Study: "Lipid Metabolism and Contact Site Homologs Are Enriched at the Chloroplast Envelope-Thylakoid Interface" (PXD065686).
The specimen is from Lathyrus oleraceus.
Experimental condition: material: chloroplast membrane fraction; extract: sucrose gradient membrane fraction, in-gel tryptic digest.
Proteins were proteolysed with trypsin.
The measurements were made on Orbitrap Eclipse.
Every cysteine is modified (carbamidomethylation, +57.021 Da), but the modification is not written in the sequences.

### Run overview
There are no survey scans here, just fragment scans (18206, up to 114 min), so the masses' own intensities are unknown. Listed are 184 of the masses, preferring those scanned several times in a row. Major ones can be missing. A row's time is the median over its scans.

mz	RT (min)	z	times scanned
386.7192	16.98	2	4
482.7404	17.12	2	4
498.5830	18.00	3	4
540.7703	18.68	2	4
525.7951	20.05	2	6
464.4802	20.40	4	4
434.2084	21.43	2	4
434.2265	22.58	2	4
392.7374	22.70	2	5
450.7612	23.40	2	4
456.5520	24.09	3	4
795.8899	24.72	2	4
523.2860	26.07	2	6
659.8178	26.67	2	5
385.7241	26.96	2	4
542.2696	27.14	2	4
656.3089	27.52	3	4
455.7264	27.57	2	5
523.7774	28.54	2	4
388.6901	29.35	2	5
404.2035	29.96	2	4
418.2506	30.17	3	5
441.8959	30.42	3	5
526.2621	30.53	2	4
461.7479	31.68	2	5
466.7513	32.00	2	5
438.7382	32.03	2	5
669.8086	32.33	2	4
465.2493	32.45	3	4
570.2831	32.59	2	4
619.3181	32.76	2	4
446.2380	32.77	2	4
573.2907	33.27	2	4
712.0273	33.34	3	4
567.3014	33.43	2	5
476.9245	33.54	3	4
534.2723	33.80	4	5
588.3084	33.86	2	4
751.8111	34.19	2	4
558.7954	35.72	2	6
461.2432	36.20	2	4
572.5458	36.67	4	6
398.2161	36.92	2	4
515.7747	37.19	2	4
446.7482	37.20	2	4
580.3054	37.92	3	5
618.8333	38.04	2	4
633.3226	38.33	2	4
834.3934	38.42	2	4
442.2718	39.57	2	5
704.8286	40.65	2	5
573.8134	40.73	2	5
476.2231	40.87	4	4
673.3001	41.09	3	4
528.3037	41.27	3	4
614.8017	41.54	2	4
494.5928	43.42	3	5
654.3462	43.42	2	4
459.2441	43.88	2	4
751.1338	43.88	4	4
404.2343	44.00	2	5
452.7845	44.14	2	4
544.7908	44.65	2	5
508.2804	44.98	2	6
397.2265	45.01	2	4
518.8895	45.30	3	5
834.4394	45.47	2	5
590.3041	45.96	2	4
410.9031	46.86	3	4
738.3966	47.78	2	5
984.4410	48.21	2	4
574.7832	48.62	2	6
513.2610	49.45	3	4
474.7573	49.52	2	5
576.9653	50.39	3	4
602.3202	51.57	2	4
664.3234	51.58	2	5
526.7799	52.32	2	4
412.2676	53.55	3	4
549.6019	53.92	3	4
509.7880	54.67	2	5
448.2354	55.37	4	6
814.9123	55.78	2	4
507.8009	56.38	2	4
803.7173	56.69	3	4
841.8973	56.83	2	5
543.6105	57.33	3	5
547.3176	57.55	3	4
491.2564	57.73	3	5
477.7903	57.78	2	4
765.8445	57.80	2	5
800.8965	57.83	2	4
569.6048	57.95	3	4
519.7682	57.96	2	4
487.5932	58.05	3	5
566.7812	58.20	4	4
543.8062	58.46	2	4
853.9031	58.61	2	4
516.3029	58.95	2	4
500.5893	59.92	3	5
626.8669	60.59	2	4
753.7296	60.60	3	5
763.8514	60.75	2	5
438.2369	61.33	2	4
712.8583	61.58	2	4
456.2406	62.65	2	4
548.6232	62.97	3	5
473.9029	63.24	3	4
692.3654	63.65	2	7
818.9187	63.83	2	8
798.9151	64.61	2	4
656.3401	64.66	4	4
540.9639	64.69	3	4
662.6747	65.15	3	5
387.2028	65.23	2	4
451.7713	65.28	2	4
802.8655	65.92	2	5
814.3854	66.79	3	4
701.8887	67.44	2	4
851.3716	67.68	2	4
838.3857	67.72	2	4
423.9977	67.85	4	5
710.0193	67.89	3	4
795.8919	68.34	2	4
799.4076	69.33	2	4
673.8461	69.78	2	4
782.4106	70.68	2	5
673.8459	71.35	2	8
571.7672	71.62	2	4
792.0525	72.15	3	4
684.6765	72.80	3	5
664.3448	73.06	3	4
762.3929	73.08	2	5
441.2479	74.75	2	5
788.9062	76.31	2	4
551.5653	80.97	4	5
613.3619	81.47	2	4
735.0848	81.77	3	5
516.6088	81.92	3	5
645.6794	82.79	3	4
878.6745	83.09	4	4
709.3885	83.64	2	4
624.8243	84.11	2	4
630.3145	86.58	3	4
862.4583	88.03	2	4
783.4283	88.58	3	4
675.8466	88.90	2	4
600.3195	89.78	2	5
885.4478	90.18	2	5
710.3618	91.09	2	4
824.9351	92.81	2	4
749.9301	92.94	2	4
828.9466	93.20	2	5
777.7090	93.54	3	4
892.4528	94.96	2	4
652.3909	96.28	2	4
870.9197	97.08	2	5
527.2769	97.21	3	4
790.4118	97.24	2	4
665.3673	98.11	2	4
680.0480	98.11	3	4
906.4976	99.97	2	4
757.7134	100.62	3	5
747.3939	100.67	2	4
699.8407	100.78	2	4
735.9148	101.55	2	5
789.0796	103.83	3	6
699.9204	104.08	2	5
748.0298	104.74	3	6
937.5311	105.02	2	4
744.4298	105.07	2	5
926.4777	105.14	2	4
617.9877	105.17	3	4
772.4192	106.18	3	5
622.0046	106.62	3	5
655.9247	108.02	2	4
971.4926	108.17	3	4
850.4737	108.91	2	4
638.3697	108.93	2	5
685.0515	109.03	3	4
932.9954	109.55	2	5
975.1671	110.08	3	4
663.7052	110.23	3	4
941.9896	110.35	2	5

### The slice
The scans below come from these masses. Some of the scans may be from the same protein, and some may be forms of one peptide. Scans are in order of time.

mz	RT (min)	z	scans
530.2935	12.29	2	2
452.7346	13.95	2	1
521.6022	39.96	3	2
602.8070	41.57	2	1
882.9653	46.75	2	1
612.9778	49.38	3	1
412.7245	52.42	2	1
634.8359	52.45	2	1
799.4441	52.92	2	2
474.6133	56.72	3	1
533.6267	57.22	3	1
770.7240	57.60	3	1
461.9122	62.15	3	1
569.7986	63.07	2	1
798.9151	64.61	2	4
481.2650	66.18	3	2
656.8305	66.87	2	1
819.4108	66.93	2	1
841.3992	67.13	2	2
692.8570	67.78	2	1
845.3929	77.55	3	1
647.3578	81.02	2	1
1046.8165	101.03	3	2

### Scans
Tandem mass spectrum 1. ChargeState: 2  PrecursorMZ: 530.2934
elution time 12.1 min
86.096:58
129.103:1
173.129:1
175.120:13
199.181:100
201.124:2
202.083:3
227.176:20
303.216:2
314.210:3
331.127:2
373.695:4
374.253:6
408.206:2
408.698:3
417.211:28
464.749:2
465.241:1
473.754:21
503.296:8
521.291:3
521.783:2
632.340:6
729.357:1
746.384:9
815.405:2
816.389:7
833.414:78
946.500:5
Assignments:
mz,ion
175.12,y1 +R
303.22,y2 +K
374.25,y3 +A
503.30,y4 +E
632.34,y5 +E
746.38,y6 +N
373.70,y6(2+)
833.41,y7 +S
417.21,y7(2+)
946.50,y8 +I
473.75,y8(2+)
227.18,b2 +II
314.21,b3 +S
729.36,y6-NH3
815.41,y7-H2O
816.39,y7-NH3
408.21,y7-H2O(2+)
408.70,y7-NH3(2+)
464.75,y8-H2O(2+)
465.24,y8-NH3(2+)
199.18,a2
521.29,p-H2O(2+)
521.78,p-NH3(2+)
173.13,internal IS-CO
201.12,internal IS
202.08,internal SN
331.13,internal SNE
86.10,immonium L/I
Suggested sequence: IISNEEAKR
Conf.: high
Protein: NAD(P)-binding domain-containing protein (KIW84_075688, A0A9D4ZZT6)

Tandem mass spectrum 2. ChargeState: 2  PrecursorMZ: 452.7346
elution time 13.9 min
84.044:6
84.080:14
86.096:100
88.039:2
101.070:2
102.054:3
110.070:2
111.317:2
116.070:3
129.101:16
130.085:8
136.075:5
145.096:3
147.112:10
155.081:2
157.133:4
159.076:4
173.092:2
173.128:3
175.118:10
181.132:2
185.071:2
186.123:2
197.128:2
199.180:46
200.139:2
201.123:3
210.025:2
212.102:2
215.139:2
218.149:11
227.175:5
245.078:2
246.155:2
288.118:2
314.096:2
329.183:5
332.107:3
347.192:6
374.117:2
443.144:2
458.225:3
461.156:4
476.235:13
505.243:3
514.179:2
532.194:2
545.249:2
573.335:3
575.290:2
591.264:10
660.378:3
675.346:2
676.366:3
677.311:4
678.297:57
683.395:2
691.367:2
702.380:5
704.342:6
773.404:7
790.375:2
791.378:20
Against scan 1, this peptide measures about 155.12 Da lighter. Recurring here: scan 1's b2. Moved by the same mass: that scan's y6 to 591.26 (y5 here), y7 to 678.30 (y6 here), y8 to 791.38 (y7 here).
Assignments:
mz,ion
147.11,y1 +K
218.15,y2 +A
347.19,y3 +E
476.24,y4 +E
591.26,y5 +N[Deamidated]
678.30,y6 +S
791.38,y7 +I
227.18,b2 +II
129.10,y1-H2O
130.09,y1-NH3
200.14,y2-H2O
201.12,y2-NH3
329.18,y3-H2O
458.23,y4-H2O
199.18,a2
245.08,internal N[Deamidated]E
314.10,internal SN[Deamidated]E-H2O
332.11,internal SN[Deamidated]E
374.12,internal N[Deamidated]EE
84.04,immonium E-H2O
84.08,immonium K-NH3
86.10,immonium L/I
102.05,immonium E
Suggested sequence: IISN[Deamidated]EEAK
Conf.: high
Protein: NAD(P)-binding domain-containing protein (KIW84_075688, A0A9D4ZZT6)

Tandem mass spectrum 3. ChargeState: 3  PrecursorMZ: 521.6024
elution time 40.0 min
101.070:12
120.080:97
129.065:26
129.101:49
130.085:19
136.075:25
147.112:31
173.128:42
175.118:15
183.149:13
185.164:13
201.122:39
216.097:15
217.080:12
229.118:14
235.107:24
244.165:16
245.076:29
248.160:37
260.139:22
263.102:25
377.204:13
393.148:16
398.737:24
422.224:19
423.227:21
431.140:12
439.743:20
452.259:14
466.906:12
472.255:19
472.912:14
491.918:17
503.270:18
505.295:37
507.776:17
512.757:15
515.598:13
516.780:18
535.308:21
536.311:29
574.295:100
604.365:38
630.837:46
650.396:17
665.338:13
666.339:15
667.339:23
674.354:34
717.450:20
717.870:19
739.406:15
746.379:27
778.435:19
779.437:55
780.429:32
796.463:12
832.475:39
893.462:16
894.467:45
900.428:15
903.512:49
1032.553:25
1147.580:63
Assignments:
mz,ion
147.11,y1 +K
248.16,y2 +T
377.20,y3 +E
505.30,y4 +K
604.37,y5 +V
717.45,y6 +I
832.48,y7 +D
903.51,y8 +A
452.26,y8(2+)
1032.55,y9 +E
516.78,y9(2+)
1147.58,y10 +D
574.30,y10(2+)
630.84,y11(2+) +I
674.35,y12(2+) +S
717.87,y13(2+) +S
746.38,y14(2+) +G
129.07,b2 +AG
216.10,b3 +S
129.10,y1-H2O
130.09,y1-NH3
507.78,y9-H2O(2+)
101.07,a2
515.60,p-H2O(3+)
173.13,internal SI-CO
201.12,internal SI
217.08,internal DE-CO
229.12,internal ID
245.08,internal DE
431.14,internal DEAD
Suggested sequence: AGSSIDEADIVKETK
Conf.: high
Protein: Translation elongation factor P/YeiP central domain-containing protein (KIW84_033927, A0A9D4Y1D4)

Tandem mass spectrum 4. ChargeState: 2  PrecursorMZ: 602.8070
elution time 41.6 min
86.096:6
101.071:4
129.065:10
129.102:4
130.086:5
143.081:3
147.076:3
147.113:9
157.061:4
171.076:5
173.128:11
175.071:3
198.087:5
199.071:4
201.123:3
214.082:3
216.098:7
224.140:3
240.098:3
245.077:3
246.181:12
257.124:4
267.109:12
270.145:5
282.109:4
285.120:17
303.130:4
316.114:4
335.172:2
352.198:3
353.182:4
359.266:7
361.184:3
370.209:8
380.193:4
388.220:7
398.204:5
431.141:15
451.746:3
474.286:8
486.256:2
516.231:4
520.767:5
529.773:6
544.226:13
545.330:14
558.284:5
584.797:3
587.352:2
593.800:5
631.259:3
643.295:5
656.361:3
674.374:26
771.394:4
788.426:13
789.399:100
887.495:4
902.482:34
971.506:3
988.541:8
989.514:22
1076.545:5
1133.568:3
Relative to scan 3, this peptide measures about 358.19 Da lighter. Shared peaks include that scan's b2, b3 and y1. Moved by the same mass: scan 3's y5 to 246.18 (y2 here), y6 to 359.27 (y3 here), y8 to 545.33 (y5 here), y9 to 674.37 (y6 here), y10 to 789.40 (y7 here).
Assignments:
mz,ion
147.11,y1 +K
246.18,y2 +V
359.27,y3 +I
545.33,y5 +AD
674.37,y6 +E
789.40,y7 +D
902.48,y8 +I
451.75,y8(2+)
989.51,y9 +S
1076.55,y10 +S
1133.57,y11 +G
129.07,b2 +AG
216.10,b3 +S
303.13,b4 +S
129.10,y1-H2O
130.09,y1-NH3
656.36,y6-H2O
771.39,y7-H2O
971.51,y9-H2O
486.26,y9-H2O(2+)
529.77,y10-H2O(2+)
558.28,y11-H2O(2+)
198.09,b3-H2O
285.12,b4-H2O
398.20,b5-H2O
101.07,a2
593.80,p-H2O(2+)
147.08,internal SS-CO
157.06,internal SS-H2O
173.13,internal SI-CO
175.07,internal SS
201.12,internal SI
245.08,internal DE
316.11,internal DEA
431.14,internal DEAD
86.10,immonium L/I
Suggested sequence: AGSSIDEADIVK
Conf.: high
Protein: Translation elongation factor P/YeiP central domain-containing protein (KIW84_033927, A0A9D4Y1D4)

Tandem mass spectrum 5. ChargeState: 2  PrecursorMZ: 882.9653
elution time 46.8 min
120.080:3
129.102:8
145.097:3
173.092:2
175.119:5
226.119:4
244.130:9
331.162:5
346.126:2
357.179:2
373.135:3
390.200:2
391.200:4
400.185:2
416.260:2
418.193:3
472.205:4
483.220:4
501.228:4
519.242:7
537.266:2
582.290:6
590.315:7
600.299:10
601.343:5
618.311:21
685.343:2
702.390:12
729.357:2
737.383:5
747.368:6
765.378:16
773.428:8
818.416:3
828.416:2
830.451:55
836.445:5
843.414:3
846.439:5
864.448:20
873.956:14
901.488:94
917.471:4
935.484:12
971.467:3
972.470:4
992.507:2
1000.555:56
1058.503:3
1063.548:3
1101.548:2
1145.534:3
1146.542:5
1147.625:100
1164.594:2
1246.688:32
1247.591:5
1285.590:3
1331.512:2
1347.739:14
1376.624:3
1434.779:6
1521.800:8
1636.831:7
Assignments:
mz,ion
175.12,y1 +R
416.26,y4 +AGI
601.34,y6 +GQ
702.39,y7 +T
773.43,y8 +A
830.45,y9 +G
901.49,y10 +A
1000.56,y11 +V
1147.63,y12 +F
1246.69,y13 +V
1347.74,y14 +T
1434.78,y15 +S
1521.80,y16 +S
1636.83,y17 +D
244.13,b2 +KD
331.16,b3 +S
418.19,b4 +S
519.24,b5 +T
618.31,b6 +V
765.38,b7 +F
864.45,b8 +V
935.48,b9 +A
992.51,b10 +G
1063.55,b11 +A
1164.59,b12 +T
226.12,b2-H2O
400.19,b4-H2O
501.23,b5-H2O
600.30,b6-H2O
747.37,b7-H2O
846.44,b8-H2O
917.47,b9-H2O
390.20,a4
590.32,a6
737.38,a7
873.96,p-H2O(2+)
145.10,internal AT-CO
173.09,internal AT
120.08,immonium F
Suggested sequence: KDSSTVFVAGATGQAGIR
Conf.: high
Protein: NAD(P)-binding domain-containing protein (KIW84_075688, A0A9D4ZZT6)

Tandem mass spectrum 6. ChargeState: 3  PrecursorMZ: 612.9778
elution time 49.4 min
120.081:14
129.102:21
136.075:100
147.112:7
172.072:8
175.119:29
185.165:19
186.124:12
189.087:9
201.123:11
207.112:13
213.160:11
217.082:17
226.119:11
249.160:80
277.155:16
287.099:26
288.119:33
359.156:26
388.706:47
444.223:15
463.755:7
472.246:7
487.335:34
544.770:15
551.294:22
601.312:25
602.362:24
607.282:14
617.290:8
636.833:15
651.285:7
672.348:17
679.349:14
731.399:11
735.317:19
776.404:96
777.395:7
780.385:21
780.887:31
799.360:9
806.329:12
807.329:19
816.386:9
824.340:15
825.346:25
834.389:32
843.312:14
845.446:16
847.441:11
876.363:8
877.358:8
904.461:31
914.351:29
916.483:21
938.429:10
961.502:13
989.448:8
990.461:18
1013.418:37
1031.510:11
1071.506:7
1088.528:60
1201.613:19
Assignments:
mz,ion
175.12,y1 +R
551.29,y4 +VNY
679.35,y5 +Q
776.40,y6 +P
388.71,y6(2+)
847.44,y7 +A
904.46,y8 +G
834.39,b7
444.22,y8-NH3(2+)
845.45,y15-H2O(2+)
816.39,b7-H2O
226.12,internal GAP
136.08,immonium Y
Suggested sequence: EYKVEANVGAPQVNYR
Conf.: fairly high
Protein: Elongation factor G, chloroplastic (KIW84_042149, A0A9D4XAI7)
Probable second peptide in the scan: YLSEAALGDANEDAIKR, charge 3, m/z 612.64; its peaks: b2 277.16, y4 487.34, y5 602.36, y6 731.40, y8 916.48, y9 1031.51, y10 1088.53, y11 1201.61

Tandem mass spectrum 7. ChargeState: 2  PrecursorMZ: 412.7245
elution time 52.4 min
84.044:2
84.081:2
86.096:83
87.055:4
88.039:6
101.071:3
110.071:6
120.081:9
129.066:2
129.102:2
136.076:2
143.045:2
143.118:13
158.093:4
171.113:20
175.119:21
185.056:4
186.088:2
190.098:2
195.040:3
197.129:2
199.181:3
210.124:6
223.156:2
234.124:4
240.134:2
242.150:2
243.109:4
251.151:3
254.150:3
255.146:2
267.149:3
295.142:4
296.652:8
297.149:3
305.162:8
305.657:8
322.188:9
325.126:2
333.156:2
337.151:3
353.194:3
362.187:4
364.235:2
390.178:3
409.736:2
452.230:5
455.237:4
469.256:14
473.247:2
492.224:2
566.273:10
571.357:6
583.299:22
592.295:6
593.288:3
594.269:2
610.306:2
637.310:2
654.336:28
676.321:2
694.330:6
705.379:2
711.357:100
Assignments:
mz,ion
175.12,y1 +R
322.19,y2 +F
469.26,y3 +F
583.30,y4 +N
654.34,y5 +A
711.36,y6 +G
171.11,b2 +LG
242.15,b3 +A
158.09,y1-NH3
305.16,y2-NH3
452.23,y3-NH3
566.27,y4-NH3
637.31,y5-NH3
694.33,y6-NH3
143.12,a2
101.07,internal GA-CO
129.07,internal GA
186.09,internal AN
243.11,internal GAN
267.15,internal FF-CO
295.14,internal FF
333.16,internal ANF
390.18,internal GANF
86.10,immonium L/I
87.06,immonium N
120.08,immonium F
Suggested sequence: LGANFFR
Conf.: high
Protein: Elongation factor G, chloroplastic (KIW84_042149, A0A9D4XAI7)

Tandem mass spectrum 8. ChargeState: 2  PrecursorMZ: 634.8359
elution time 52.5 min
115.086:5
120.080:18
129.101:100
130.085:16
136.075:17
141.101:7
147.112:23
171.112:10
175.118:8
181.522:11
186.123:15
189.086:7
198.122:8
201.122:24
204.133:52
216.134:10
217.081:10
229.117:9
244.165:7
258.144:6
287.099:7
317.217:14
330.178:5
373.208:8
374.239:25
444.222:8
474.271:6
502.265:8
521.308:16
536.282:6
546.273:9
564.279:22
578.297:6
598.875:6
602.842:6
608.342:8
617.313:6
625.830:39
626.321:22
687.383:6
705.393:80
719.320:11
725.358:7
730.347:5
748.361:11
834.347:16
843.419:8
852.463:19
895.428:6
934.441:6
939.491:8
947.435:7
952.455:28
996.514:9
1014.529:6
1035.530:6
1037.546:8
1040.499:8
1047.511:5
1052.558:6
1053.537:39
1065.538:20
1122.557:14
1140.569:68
Assignments:
mz,ion
147.11,y1 +K
204.13,y2 +G
317.22,y3 +L
374.24,y4 +G
521.31,y5 +F
608.34,y6 +S
705.39,y7 +P
852.46,y8 +F
939.49,y9 +S
996.51,y10 +G
1053.54,y11 +G
1140.57,y12 +S
216.13,b2 +KS
330.18,b4 +GG
564.28,b6 +SF
748.36,b8 +PS
895.43,b9 +F
952.46,b10 +G
1065.54,b11 +L
1122.56,b12 +G
129.10,y1-H2O
130.09,y1-NH3
186.12,y2-H2O
687.38,y7-H2O
1035.53,y11-H2O
198.12,b2-H2O
546.27,b6-H2O
730.35,b8-H2O
934.44,b10-H2O
536.28,a6
1037.55,a11
625.83,p-H2O(2+)
626.32,p-NH3(2+)
171.11,internal GL
502.27,internal PSFGL
120.08,immonium F
Suggested sequence: KSGGSFPSFGLGK
Conf.: high
Protein: NAD(P)-binding domain-containing protein (KIW84_075688, A0A9D4ZZT6)

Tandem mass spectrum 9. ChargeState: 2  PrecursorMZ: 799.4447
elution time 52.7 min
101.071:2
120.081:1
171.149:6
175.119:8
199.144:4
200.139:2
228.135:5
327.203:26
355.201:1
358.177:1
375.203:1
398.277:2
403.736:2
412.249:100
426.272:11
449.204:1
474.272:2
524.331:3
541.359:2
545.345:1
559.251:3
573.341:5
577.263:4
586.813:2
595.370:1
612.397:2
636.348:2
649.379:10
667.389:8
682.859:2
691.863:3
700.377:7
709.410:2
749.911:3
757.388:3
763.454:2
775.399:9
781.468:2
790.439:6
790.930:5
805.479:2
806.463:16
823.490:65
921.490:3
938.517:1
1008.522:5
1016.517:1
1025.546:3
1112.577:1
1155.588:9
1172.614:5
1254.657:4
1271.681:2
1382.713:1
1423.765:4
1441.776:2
Assignments:
mz,ion
175.12,y1 +R
541.36,y4 +PLR
612.40,y5 +A
823.49,y7 +PN
412.25,y7(2+)
938.52,y8 +D
1025.55,y9 +S
1172.61,y10 +F
586.81,y10(2+)
1271.68,y11 +V
636.35,y11(2+)
700.38,y12(2+) +Q
749.91,y13(2+) +V
199.14,b2 +VV
327.20,b3 +Q
426.27,b4 +V
573.34,b5 +F
775.40,b7 +SD
1423.77,b13
524.33,y4-NH3
595.37,y5-NH3
709.41,y6-NH3
806.46,y7-NH3
403.74,y7-NH3(2+)
921.49,y8-NH3
1008.52,y9-NH3
1155.59,y10-NH3
1254.66,y11-NH3
1382.71,y12-NH3
691.86,y12-NH3(2+)
757.39,b7-H2O
171.15,a2
398.28,a4
545.35,a5
790.44,p-H2O(2+)
790.93,p-NH3(2+)
200.14,internal VQ-CO
228.14,internal VQ
375.20,internal QVF
449.20,internal VFSD
474.27,internal VQVF
649.38,internal PNAPLR
101.07,immonium Q
120.08,immonium F
Suggested sequence: VVQVFSDPNAPLRR
Conf.: high
Protein: NAD(P)-binding domain-containing protein (KIW84_075688, A0A9D4ZZT6)

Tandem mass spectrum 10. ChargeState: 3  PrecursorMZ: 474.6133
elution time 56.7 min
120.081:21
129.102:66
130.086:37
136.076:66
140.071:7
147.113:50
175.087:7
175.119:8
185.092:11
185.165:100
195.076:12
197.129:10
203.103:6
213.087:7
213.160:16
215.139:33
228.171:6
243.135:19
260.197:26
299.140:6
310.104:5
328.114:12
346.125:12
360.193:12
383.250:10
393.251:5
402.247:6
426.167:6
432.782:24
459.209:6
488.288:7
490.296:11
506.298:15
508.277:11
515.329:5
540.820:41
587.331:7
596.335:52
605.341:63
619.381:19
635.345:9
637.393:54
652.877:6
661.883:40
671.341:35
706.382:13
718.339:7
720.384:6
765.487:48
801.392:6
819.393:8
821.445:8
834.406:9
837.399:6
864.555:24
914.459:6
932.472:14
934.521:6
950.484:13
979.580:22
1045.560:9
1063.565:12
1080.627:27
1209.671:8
Assignments:
mz,ion
147.11,y1 +K
260.20,y2 +I
637.39,y5 +YTL
765.49,y6 +K
383.25,y6(2+)
864.56,y7 +V
432.78,y7(2+)
979.58,y8 +D
490.30,y8(2+)
1080.63,y9 +T
540.82,y9(2+)
1209.67,y10 +E
605.34,y10(2+)
661.88,y11(2+) +I
213.16,b2 +VI
129.10,y1-H2O
130.09,y1-NH3
619.38,y5-H2O
596.34,y10-H2O(2+)
652.88,y11-H2O(2+)
185.17,a2
197.13,internal TL-H2O
215.14,internal TL
228.17,internal VK
243.14,internal IE
328.11,internal ETD-H2O
346.13,internal ETD
459.21,internal IETD
506.30,internal KYTL
136.08,immonium Y
Suggested sequence: VIETDVKYTLIK
Conf.: high
Protein: NAD(P)-binding domain-containing protein (KIW84_075688, A0A9D4ZZT6)

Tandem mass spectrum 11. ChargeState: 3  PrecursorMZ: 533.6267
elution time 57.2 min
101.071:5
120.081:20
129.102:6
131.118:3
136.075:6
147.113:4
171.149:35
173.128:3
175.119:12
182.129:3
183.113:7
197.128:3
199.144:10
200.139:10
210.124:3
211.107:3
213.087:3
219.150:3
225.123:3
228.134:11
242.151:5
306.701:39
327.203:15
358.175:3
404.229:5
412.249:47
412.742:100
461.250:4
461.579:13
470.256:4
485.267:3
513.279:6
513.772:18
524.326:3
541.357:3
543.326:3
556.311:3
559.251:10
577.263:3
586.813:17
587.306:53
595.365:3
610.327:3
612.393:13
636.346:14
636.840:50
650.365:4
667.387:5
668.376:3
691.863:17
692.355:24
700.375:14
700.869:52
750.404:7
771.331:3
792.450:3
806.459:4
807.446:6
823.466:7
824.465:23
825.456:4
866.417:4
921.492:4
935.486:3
Compared with scan 9, the neutral mass is about 0.98 Da heavier. Recurring here: that scan's b2, b3, y1, y4 and y5. Shifted by that mass, divided by the ion's charge: that scan's y7 to 824.47, y7(2+) to 412.74, y10(2+) to 587.31, y11(2+) to 636.84, y12(2+) to 700.87.
Assignments:
mz,ion
175.12,y1 +R
541.36,y4 +PLR
612.39,y5 +A
306.70,y5(2+)
824.47,y7 +PN[Deamidated]
412.74,y7(2+)
470.26,y8(2+) +D
513.77,y9(2+) +S
587.31,y10(2+) +F
636.84,y11(2+) +V
700.87,y12(2+) +Q
750.40,y13(2+) +V
199.14,b2 +VV
327.20,b3 +Q
524.33,y4-NH3
595.37,y5-NH3
807.45,y7-NH3
404.23,y7-NH3(2+)
921.49,y8-H2O
461.25,y8-H2O(2+)
691.86,y12-H2O(2+)
692.36,y12-NH3(2+)
556.31,b5-NH3
171.15,a2
200.14,internal VQ-CO
213.09,internal DP
228.13,internal VQ
650.37,internal PN[Deamidated]APLR
101.07,immonium Q
120.08,immonium F
Suggested sequence: VVQVFSDPN[Deamidated]APLRR
Conf.: high
Protein: NAD(P)-binding domain-containing protein (KIW84_075688, A0A9D4ZZT6)

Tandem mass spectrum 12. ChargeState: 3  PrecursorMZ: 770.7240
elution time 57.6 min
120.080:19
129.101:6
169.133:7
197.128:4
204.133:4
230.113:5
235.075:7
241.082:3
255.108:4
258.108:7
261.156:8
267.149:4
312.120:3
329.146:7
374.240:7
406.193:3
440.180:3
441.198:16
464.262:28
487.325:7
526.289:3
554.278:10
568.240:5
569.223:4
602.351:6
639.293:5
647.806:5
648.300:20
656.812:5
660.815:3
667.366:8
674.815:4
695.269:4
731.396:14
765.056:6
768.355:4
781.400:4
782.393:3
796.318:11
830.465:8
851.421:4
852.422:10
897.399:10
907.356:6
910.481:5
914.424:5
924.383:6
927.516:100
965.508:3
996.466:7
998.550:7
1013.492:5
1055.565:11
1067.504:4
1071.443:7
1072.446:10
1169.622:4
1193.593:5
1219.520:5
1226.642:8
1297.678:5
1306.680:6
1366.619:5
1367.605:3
Assignments:
mz,ion
261.16,y2 +NK
374.24,y3 +L
487.33,y4 +I
602.35,y5 +D
731.40,y6 +E
830.47,y7 +V
927.52,y8 +P
464.26,y8(2+)
998.55,y9 +A
1055.57,y10 +G
1169.62,y11 +N
1226.64,y12 +G
1297.68,y13 +A
258.11,b2 +QE
329.15,b3 +A
914.42,b8
1013.49,b9 +V
656.81,b13(2+)
129.10,y1-H2O
910.48,y8-NH3
241.08,b2-NH3
312.12,b3-NH3
440.18,b4-NH3
568.24,b5-H2O
569.22,b5-NH3
768.36,b7-NH3
897.40,b8-NH3
996.47,b9-NH3
1067.50,b10-NH3
647.81,b13-H2O(2+)
648.30,b13-NH3(2+)
1366.62,b14-NH3
230.11,a2
765.06,p-NH3(3+)
169.13,internal PV-CO
197.13,internal PV
441.20,internal PVED
667.37,internal PVEDIL
Suggested sequence: QEAQEKAEVAGNGAPVEDILNK
Conf.: high
Protein: NAD(P)-binding domain-containing protein (KIW84_075688, A0A9D4ZZT6)
Probable second peptide in the scan: IEKDENSQFFFQTCESDGK, charge 3, m/z 770.34; its peaks: y2 204.13, y4 406.19, y6 695.27, y7 796.32, y9 1071.44

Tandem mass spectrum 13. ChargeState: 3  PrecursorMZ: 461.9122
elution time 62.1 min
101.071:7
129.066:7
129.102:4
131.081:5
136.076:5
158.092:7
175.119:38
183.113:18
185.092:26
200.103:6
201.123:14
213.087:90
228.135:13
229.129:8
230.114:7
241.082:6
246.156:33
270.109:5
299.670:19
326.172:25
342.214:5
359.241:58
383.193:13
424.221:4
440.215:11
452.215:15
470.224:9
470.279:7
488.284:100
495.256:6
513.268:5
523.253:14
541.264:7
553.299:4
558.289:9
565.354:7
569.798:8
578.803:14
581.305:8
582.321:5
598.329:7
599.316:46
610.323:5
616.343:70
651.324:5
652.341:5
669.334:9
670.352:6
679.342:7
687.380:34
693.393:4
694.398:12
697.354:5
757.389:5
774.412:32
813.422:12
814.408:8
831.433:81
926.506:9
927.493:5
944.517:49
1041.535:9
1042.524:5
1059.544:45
Assignments:
mz,ion
175.12,y1 +R
246.16,y2 +A
359.24,y3 +L
488.28,y4 +E
616.34,y5 +Q
687.38,y6 +A
774.41,y7 +S
831.43,y8 +G
944.52,y9 +L
1059.54,y10 +D
578.80,y11(2+) +P
129.07,b2 +AG
228.14,b3 +V
440.22,b5 +PD
553.30,b6 +L
610.32,b7 +G
697.35,b8 +S
158.09,y1-NH3
229.13,y2-NH3
342.21,y3-NH3
598.33,y5-H2O
599.32,y5-NH3
299.67,y5-H2O(2+)
670.35,y6-NH3
757.39,y7-NH3
813.42,y8-H2O
814.41,y8-NH3
926.51,y9-H2O
927.49,y9-NH3
1041.54,y10-H2O
1042.52,y10-NH3
569.80,y11-H2O(2+)
679.34,b8-H2O
101.07,a2
582.32,a7
185.09,internal PD-CO
200.10,internal AQ
213.09,internal PD
326.17,internal PDL
383.19,internal PDLG
470.22,internal PDLGS
541.26,internal PDLGSA
Suggested sequence: AGVPDLGSAQELAR
Conf.: high
Protein: NAD(P)-binding domain-containing protein (KIW84_075688, A0A9D4ZZT6)

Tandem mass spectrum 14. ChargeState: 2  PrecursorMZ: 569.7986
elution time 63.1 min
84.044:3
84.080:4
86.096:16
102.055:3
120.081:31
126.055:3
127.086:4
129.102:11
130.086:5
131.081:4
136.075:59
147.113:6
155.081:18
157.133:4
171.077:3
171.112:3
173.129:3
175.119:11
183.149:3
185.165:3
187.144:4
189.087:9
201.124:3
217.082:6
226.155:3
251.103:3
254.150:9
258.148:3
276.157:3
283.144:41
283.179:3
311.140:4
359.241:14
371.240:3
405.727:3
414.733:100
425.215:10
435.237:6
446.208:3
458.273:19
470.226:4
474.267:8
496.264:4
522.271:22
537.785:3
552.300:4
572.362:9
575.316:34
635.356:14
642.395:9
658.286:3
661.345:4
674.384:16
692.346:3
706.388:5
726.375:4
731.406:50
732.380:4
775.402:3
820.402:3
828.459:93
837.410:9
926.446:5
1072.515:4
Assignments:
mz,ion
175.12,y1 +R
359.24,y3 +AL
474.27,y4 +D
575.32,y5 +T
674.38,y6 +V
731.41,y7 +G
828.46,y8 +P
414.73,y8(2+)
496.26,y9(2+) +Y
311.14,b2 +FY
405.73,y8-H2O(2+)
283.14,a2
127.09,internal PG-CO
155.08,internal PG
173.13,internal VT-CO
189.09,internal TD-CO
201.12,internal VT
217.08,internal TD
254.15,internal PGV
470.23,internal PGVTD
86.10,immonium L/I
120.08,immonium F
136.08,immonium Y
Suggested sequence: FYPGVTDALR
Conf.: high
Protein: Uncharacterized protein (KIW84_033593, A0A9D4XYY3)
Probable second peptide in the scan: VSHTPLSDYAISIM[Oxidation]R, charge 3, m/z 569.29; its peaks: b4 425.22, y3 435.24, b5 522.27, b6 635.36, y6 706.39, b8 837.41

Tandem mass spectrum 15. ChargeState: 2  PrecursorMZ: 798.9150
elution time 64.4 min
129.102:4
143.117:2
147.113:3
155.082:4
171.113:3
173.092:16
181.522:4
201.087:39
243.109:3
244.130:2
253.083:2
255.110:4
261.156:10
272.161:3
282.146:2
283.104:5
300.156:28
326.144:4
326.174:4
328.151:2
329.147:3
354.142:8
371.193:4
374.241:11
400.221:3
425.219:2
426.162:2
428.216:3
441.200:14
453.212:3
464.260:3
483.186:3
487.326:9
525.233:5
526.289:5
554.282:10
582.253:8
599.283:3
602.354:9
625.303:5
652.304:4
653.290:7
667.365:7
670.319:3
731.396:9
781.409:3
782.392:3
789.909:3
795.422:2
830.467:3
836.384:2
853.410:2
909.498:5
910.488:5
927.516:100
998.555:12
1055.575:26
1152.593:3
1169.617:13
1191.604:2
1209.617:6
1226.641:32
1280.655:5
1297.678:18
Compared with scan 12, the neutral mass is about 713.33 Da lighter. Shared peaks include that scan's y7, y8, y8(2+), y9, y10, y11, y12 and y13. Moved by the same mass: scan 12's b8 to 201.09 (b2 here), b9 to 300.16 (b3 here).
Assignments:
mz,ion
147.11,y1 +K
261.16,y2 +N
374.24,y3 +L
487.33,y4 +I
602.35,y5 +D
731.40,y6 +E
830.47,y7 +V
927.52,y8 +P
464.26,y8(2+)
998.56,y9 +A
1055.58,y10 +G
1169.62,y11 +N
1226.64,y12 +G
1297.68,y13 +A
201.09,b2 +AE
300.16,b3 +V
371.19,b4 +A
428.22,b5 +G
599.28,b7 +NG
670.32,b8 +A
129.10,y1-H2O
244.13,y2-NH3
910.49,y8-NH3
1152.59,y11-NH3
1209.62,y12-NH3
1280.66,y13-NH3
282.15,b3-H2O
525.23,b6-NH3
582.25,b7-NH3
652.30,b8-H2O
653.29,b8-NH3
173.09,a2
272.16,a3
400.22,a5
789.91,p-H2O(2+)
143.12,internal VA-CO
171.11,internal VA
243.11,internal AGN
326.17,internal PVE
441.20,internal PVED
554.28,internal PVEDI
667.37,internal PVEDIL
Suggested sequence: AEVAGNGAPVEDILNK
Conf.: high
Protein: NAD(P)-binding domain-containing protein (KIW84_075688, A0A9D4ZZT6)

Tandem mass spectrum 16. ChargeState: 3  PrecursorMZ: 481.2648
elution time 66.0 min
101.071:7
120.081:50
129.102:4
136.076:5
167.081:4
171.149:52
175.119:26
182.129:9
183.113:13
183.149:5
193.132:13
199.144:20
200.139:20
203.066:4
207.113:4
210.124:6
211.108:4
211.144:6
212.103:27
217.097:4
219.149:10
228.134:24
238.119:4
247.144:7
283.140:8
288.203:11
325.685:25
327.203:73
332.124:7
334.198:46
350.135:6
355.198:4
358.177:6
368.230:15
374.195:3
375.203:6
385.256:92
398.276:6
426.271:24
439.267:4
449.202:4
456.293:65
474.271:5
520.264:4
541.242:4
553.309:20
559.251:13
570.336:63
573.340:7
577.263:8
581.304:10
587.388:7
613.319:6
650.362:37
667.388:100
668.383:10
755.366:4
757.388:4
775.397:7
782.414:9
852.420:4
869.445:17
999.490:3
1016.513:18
Relative to scan 9, this peptide measures about 156.10 Da lighter. Shared peaks include scan 9's b2, b3, b4, b5, b7 and y1. Shifted by that mass, divided by the ion's charge: scan 9's y4 to 385.26 (y3 here), y5 to 456.29 (y4 here), y7 to 667.39 (y6 here), y7(2+) to 334.20 (y6(2+) here), y8 to 782.41 (y7 here).
Assignments:
mz,ion
175.12,y1 +R
288.20,y2 +L
385.26,y3 +P
193.13,y3(2+)
456.29,y4 +A
570.34,y5 +N
667.39,y6 +P
334.20,y6(2+)
782.41,y7 +D
869.45,y8 +S
1016.51,y9 +F
199.14,b2 +VV
327.20,b3 +Q
426.27,b4 +V
573.34,b5 +F
775.40,b7 +SD
368.23,y3-NH3
439.27,y4-NH3
553.31,y5-NH3
650.36,y6-NH3
325.69,y6-NH3(2+)
852.42,y8-NH3
999.49,y9-NH3
613.32,y11-H2O(2+)
757.39,b7-H2O
171.15,a2
398.28,a4
183.15,internal PL-CO
200.14,internal VQ-CO
203.07,internal SD
211.14,internal PL
212.10,internal PN
219.15,internal VF-CO
228.13,internal VQ
247.14,internal VF
283.14,internal PNA
332.12,internal FSD-H2O
350.14,internal FSD
375.20,internal QVF
449.20,internal VFSD
474.27,internal VQVF
101.07,immonium Q
120.08,immonium F
Suggested sequence: VVQVFSDPNAPLR
Conf.: high
Protein: NAD(P)-binding domain-containing protein (KIW84_075688, A0A9D4ZZT6)

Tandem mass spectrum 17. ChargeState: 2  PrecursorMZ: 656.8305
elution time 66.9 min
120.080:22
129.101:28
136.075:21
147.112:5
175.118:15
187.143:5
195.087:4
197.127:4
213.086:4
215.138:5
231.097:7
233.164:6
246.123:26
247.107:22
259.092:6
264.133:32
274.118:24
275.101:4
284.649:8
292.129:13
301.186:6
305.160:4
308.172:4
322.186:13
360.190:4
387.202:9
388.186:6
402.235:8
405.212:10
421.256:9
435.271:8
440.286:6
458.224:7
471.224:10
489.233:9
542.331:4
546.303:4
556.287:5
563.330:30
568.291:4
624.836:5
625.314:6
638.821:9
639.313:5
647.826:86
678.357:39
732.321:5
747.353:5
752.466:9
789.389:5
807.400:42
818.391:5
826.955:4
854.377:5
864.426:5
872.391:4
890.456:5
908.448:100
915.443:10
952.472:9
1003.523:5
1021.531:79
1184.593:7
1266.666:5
Assignments:
mz,ion
175.12,y1 +R
322.19,y2 +F
435.27,y3 +I
563.33,y4 +Q
678.36,y5 +D
807.40,y6 +E
908.45,y7 +T
1021.53,y8 +L
1184.59,y9 +Y
292.13,b2 +QY
405.21,b3 +L
305.16,y2-NH3
546.30,y4-NH3
789.39,y6-H2O
1003.52,y8-H2O
274.12,b2-H2O
275.10,b2-NH3
387.20,b3-H2O
388.19,b3-NH3
489.23,b4-NH3
732.32,b6-H2O
264.13,a2
647.83,p-H2O(2+)
187.14,internal LT-CO
197.13,internal LT-H2O
213.09,internal TE-H2O
215.14,internal LT
231.10,internal TE
120.08,immonium F
136.08,immonium Y
Suggested sequence: QYLTEDQIFR
Conf.: high
Protein: Glucose-6-phosphate 1-dehydrogenase (KIW84_035667, A0A9D4Y6P6)

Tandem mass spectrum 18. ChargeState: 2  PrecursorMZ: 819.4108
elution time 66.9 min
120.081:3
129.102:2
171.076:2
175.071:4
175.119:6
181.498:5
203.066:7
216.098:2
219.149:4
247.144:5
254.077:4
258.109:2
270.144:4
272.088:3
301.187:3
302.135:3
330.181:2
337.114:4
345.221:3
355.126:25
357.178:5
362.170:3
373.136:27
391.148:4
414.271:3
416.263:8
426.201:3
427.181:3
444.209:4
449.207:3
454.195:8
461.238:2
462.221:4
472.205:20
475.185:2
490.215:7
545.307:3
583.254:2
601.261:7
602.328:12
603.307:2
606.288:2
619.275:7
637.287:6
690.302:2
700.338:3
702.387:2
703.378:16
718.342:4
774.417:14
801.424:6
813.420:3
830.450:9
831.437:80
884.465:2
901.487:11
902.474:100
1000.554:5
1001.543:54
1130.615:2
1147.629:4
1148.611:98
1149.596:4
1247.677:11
Assignments:
mz,ion
175.12,y1 +R
416.26,y4 +AGI
545.31,y5 +Q[Deamidated]
602.33,y6 +G
703.38,y7 +T
774.42,y8 +A
831.44,y9 +G
902.47,y10 +A
1001.54,y11 +V
1148.61,y12 +F
1247.68,y13 +V
203.07,b2 +DS
391.15,b4 +ST
490.22,b5 +V
637.29,b6 +F
813.42,y9-H2O
884.47,y10-H2O
272.09,b3-H2O
373.14,b4-H2O
472.21,b5-H2O
619.28,b6-H2O
718.34,b7-H2O
175.07,a2
462.22,a5
219.15,internal VF-CO
247.14,internal VF
258.11,internal GQ[Deamidated]A
120.08,immonium F
Suggested sequence: DSSTVFVAGATGQ[Deamidated]AGIR
Conf.: high
Protein: NAD(P)-binding domain-containing protein (KIW84_075688, A0A9D4ZZT6)

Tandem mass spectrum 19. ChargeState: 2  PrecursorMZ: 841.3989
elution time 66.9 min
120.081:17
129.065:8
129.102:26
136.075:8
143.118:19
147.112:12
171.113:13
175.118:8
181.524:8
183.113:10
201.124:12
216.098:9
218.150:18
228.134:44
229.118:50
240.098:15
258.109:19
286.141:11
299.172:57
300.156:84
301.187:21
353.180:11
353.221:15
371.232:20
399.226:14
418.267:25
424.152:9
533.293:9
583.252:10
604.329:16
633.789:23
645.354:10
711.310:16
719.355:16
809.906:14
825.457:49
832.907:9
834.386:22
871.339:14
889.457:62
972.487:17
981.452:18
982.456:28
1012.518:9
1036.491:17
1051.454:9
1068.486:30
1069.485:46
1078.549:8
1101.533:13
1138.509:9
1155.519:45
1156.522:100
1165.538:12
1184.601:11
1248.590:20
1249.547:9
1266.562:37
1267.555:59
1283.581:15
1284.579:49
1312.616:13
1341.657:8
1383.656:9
Assignments:
mz,ion
147.11,y1 +K
218.15,y2 +A
418.27,y4 +SI
533.29,y5 +D
604.33,y6 +A
719.36,y7 +D
834.39,y8 +D
981.45,y9 +F
1068.49,y10 +S
1155.52,y11 +S
1283.58,y12 +Q
229.12,b2 +LN[Deamidated]
300.16,b3 +A
399.23,b4 +V
129.10,y1-H2O
1051.45,y10-NH3
1266.56,y12-NH3
201.12,a2
371.23,a4
286.14,internal N[Deamidated]AV
299.17,internal AVQ
120.08,immonium F
Suggested sequence: LN[Deamidated]AVQSSFDDADSIAK
Conf.: fairly high
Protein: NAD(P)-binding domain-containing protein (KIW84_075688, A0A9D4ZZT6)

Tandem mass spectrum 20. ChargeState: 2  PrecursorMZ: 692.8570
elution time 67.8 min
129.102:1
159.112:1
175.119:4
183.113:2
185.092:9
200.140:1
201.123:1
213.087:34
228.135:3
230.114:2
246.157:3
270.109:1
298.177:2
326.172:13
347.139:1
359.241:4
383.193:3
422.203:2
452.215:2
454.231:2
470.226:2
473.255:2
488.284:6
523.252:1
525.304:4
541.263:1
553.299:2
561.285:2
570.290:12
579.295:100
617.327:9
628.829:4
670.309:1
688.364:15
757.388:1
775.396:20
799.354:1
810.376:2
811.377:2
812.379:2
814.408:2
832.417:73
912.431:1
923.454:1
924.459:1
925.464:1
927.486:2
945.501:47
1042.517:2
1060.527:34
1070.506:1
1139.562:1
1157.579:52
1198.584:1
Against scan 13, this peptide measures about 0.98 Da heavier. Shared peaks include that scan's b3, b6, y1, y2, y3 and y4. Moved by the same mass: scan 13's y5 to 617.33, y6 to 688.36, y7 to 775.40, y8 to 832.42, y9 to 945.50.
Assignments:
mz,ion
175.12,y1 +R
246.16,y2 +A
359.24,y3 +L
488.28,y4 +E
617.33,y5 +Q[Deamidated]
688.36,y6 +A
775.40,y7 +S
832.42,y8 +G
945.50,y9 +L
473.26,y9(2+)
1060.53,y10 +D
1157.58,y11 +P
579.30,y11(2+)
628.83,y12(2+) +V
228.14,b3 +AGV
553.30,b6 +PDL
1139.56,b12
757.39,y7-H2O
814.41,y8-H2O
927.49,y9-H2O
1042.52,y10-H2O
570.29,y11-H2O(2+)
422.20,b5-H2O
200.14,a3
525.30,a6
185.09,internal PD-CO
213.09,internal PD
326.17,internal PDL
383.19,internal PDLG
470.23,internal PDLGS
541.26,internal PDLGSA
Suggested sequence: AGVPDLGSAQ[Deamidated]ELAR
Conf.: high
Protein: NAD(P)-binding domain-containing protein (KIW84_075688, A0A9D4ZZT6)

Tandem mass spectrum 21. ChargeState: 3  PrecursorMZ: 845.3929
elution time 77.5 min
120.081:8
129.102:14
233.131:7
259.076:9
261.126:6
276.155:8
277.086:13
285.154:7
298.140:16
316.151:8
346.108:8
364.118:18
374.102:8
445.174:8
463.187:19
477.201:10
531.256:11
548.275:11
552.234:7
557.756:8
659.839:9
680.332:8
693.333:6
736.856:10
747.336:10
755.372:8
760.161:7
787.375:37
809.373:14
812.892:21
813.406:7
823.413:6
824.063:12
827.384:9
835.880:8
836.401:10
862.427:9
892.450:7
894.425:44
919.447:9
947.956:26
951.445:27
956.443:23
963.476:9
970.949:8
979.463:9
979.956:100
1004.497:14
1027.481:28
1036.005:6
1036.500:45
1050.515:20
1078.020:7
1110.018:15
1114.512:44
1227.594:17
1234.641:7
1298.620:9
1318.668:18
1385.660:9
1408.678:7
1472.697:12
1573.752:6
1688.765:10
Assignments: -
Suggested sequence: not identified

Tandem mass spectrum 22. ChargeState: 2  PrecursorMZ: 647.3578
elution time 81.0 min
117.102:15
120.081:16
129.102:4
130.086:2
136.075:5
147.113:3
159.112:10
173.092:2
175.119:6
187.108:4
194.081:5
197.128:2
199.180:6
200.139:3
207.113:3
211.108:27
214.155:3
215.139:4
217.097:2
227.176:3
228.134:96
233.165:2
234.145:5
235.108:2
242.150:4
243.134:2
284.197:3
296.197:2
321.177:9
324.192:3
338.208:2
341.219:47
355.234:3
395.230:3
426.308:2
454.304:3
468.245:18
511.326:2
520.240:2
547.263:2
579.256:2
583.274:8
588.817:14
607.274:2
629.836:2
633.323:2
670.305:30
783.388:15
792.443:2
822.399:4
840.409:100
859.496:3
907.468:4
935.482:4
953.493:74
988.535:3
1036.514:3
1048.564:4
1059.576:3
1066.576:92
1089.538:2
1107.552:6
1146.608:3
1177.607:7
Assignments:
mz,ion
147.11,y1 +K
234.15,y2 +S
321.18,y3 +S
468.25,y4 +F
583.27,y5 +D
670.31,y6 +S
783.39,y7 +L
840.41,y8 +G
953.49,y9 +L
1066.58,y10 +L
228.13,b2 +VQ
341.22,b3 +L
454.30,b4 +L
511.33,b5 +G
129.10,y1-H2O
130.09,y1-NH3
822.40,y8-H2O
935.48,y9-H2O
1048.56,y10-H2O
1177.61,y11-NH3
588.82,y11-H2O(2+)
211.11,b2-NH3
324.19,b3-NH3
200.14,a2
426.31,a4
199.18,internal LL-CO
207.11,internal FS-CO
214.16,internal QL-CO
217.10,internal FS-H2O
227.18,internal LL
235.11,internal FS
242.15,internal QL
284.20,internal LLG
355.23,internal QLL
120.08,immonium F
Suggested sequence: VQLLGLSDFSSK
Conf.: high
Protein: Uncharacterized protein (KIW84_033593, A0A9D4XYY3)

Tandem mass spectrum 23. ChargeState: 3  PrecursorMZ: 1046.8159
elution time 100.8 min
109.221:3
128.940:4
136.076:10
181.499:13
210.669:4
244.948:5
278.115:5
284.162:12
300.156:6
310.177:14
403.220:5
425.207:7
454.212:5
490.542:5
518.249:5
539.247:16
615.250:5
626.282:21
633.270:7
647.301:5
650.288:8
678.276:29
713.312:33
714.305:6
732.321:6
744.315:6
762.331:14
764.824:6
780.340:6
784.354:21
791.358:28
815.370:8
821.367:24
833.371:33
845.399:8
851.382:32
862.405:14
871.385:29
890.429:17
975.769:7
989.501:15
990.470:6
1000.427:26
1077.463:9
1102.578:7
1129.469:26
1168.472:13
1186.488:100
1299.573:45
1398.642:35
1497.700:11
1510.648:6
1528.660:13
Assignments:
mz,ion
310.18,y2 +YK
425.21,y3 +D
539.25,y4 +N
626.28,y5 +S
713.31,y6 +S
784.35,y7 +A
871.39,y8 +S
1000.43,y9 +E
1129.47,y10 +E
1186.49,y11 +G
1299.57,y12 +L
650.29,y12(2+)
1398.64,y13 +V
1497.70,y14 +V
403.22,b4
518.25,b5 +D
633.27,b6 +D
780.34,b7 +F
851.38,b8 +A
1077.46,b10 +PE
1528.66,b14
1168.47,y11-H2O
284.16,b3-H2O
762.33,b7-H2O
833.37,b8-H2O
1510.65,b14-H2O
278.12,internal YN
300.16,internal LGE
678.28,internal PESSYN
136.08,immonium Y
Suggested sequence: TSLTDDFAPESSYNLVVLGEESASSNDYK
Conf.: high
Protein: NAD(P)-binding domain-containing protein (KIW84_075688, A0A9D4ZZT6)

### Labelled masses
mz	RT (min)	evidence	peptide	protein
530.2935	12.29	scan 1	IISNEEAKR	NAD(P)-binding domain-containing protein (A0A9D4ZZT6)
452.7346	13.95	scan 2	IISN[Deamidated]EEAK	NAD(P)-binding domain-containing protein (A0A9D4ZZT6)
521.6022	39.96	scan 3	AGSSIDEADIVKETK	Translation elongation factor P/YeiP central domain-containing protein (A0A9D4Y1D4)
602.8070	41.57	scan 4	AGSSIDEADIVK	Translation elongation factor P/YeiP central domain-containing protein (A0A9D4Y1D4)
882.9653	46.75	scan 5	KDSSTVFVAGATGQAGIR	NAD(P)-binding domain-containing protein (A0A9D4ZZT6)
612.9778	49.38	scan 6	EYKVEANVGAPQVNYR	Elongation factor G, chloroplastic (A0A9D4XAI7)
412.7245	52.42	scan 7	LGANFFR	Elongation factor G, chloroplastic (A0A9D4XAI7)
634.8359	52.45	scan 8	KSGGSFPSFGLGK	NAD(P)-binding domain-containing protein (A0A9D4ZZT6)
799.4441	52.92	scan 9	VVQVFSDPNAPLRR	NAD(P)-binding domain-containing protein (A0A9D4ZZT6)
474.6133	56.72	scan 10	VIETDVKYTLIK	NAD(P)-binding domain-containing protein (A0A9D4ZZT6)
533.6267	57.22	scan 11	VVQVFSDPN[Deamidated]APLRR	NAD(P)-binding domain-containing protein (A0A9D4ZZT6)
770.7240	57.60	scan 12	QEAQEKAEVAGNGAPVEDILNK	NAD(P)-binding domain-containing protein (A0A9D4ZZT6)
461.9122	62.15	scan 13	AGVPDLGSAQELAR	NAD(P)-binding domain-containing protein (A0A9D4ZZT6)
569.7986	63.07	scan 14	FYPGVTDALR	Uncharacterized protein (A0A9D4XYY3)
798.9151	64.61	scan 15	AEVAGNGAPVEDILNK	NAD(P)-binding domain-containing protein (A0A9D4ZZT6)
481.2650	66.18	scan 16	VVQVFSDPNAPLR	NAD(P)-binding domain-containing protein (A0A9D4ZZT6)
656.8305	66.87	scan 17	QYLTEDQIFR	Glucose-6-phosphate 1-dehydrogenase (A0A9D4Y6P6)
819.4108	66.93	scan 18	DSSTVFVAGATGQ[Deamidated]AGIR	NAD(P)-binding domain-containing protein (A0A9D4ZZT6)
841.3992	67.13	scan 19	LN[Deamidated]AVQSSFDDADSIAK	NAD(P)-binding domain-containing protein (A0A9D4ZZT6)
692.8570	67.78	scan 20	AGVPDLGSAQ[Deamidated]ELAR	NAD(P)-binding domain-containing protein (A0A9D4ZZT6)
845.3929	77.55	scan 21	unknown	-
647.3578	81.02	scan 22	VQLLGLSDFSSK	Uncharacterized protein (A0A9D4XYY3)
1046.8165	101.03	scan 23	TSLTDDFAPESSYNLVVLGEESASSNDYK	NAD(P)-binding domain-containing protein (A0A9D4ZZT6)

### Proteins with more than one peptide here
- Scans 1, 2, 5, 8, 9, 10, 11, 12, 13, 15, 16, 18, 19, 20 and 23: 13 peptides of NAD(P)-binding domain-containing protein (KIW84_075688, A0A9D4ZZT6). These scans cover residues 38-50, 106-123, 137-150, 157-181, 266-306, 330-343 and 386-407 of its 503 residues.
- Scans 3 and 4: 2 peptides of Translation elongation factor P/YeiP central domain-containing protein (KIW84_033927, A0A9D4Y1D4). These scans cover residues 105-119 of its 214 residues.
- Scans 6 and 7: 2 peptides of Elongation factor G, chloroplastic (KIW84_042149, A0A9D4XAI7). These scans cover residues 222-228 and 551-566 of its 779 residues.
- Scans 14 and 22: 2 peptides of Uncharacterized protein (KIW84_033593, A0A9D4XYY3). These scans cover residues 140-149 and 255-266 of its 268 residues.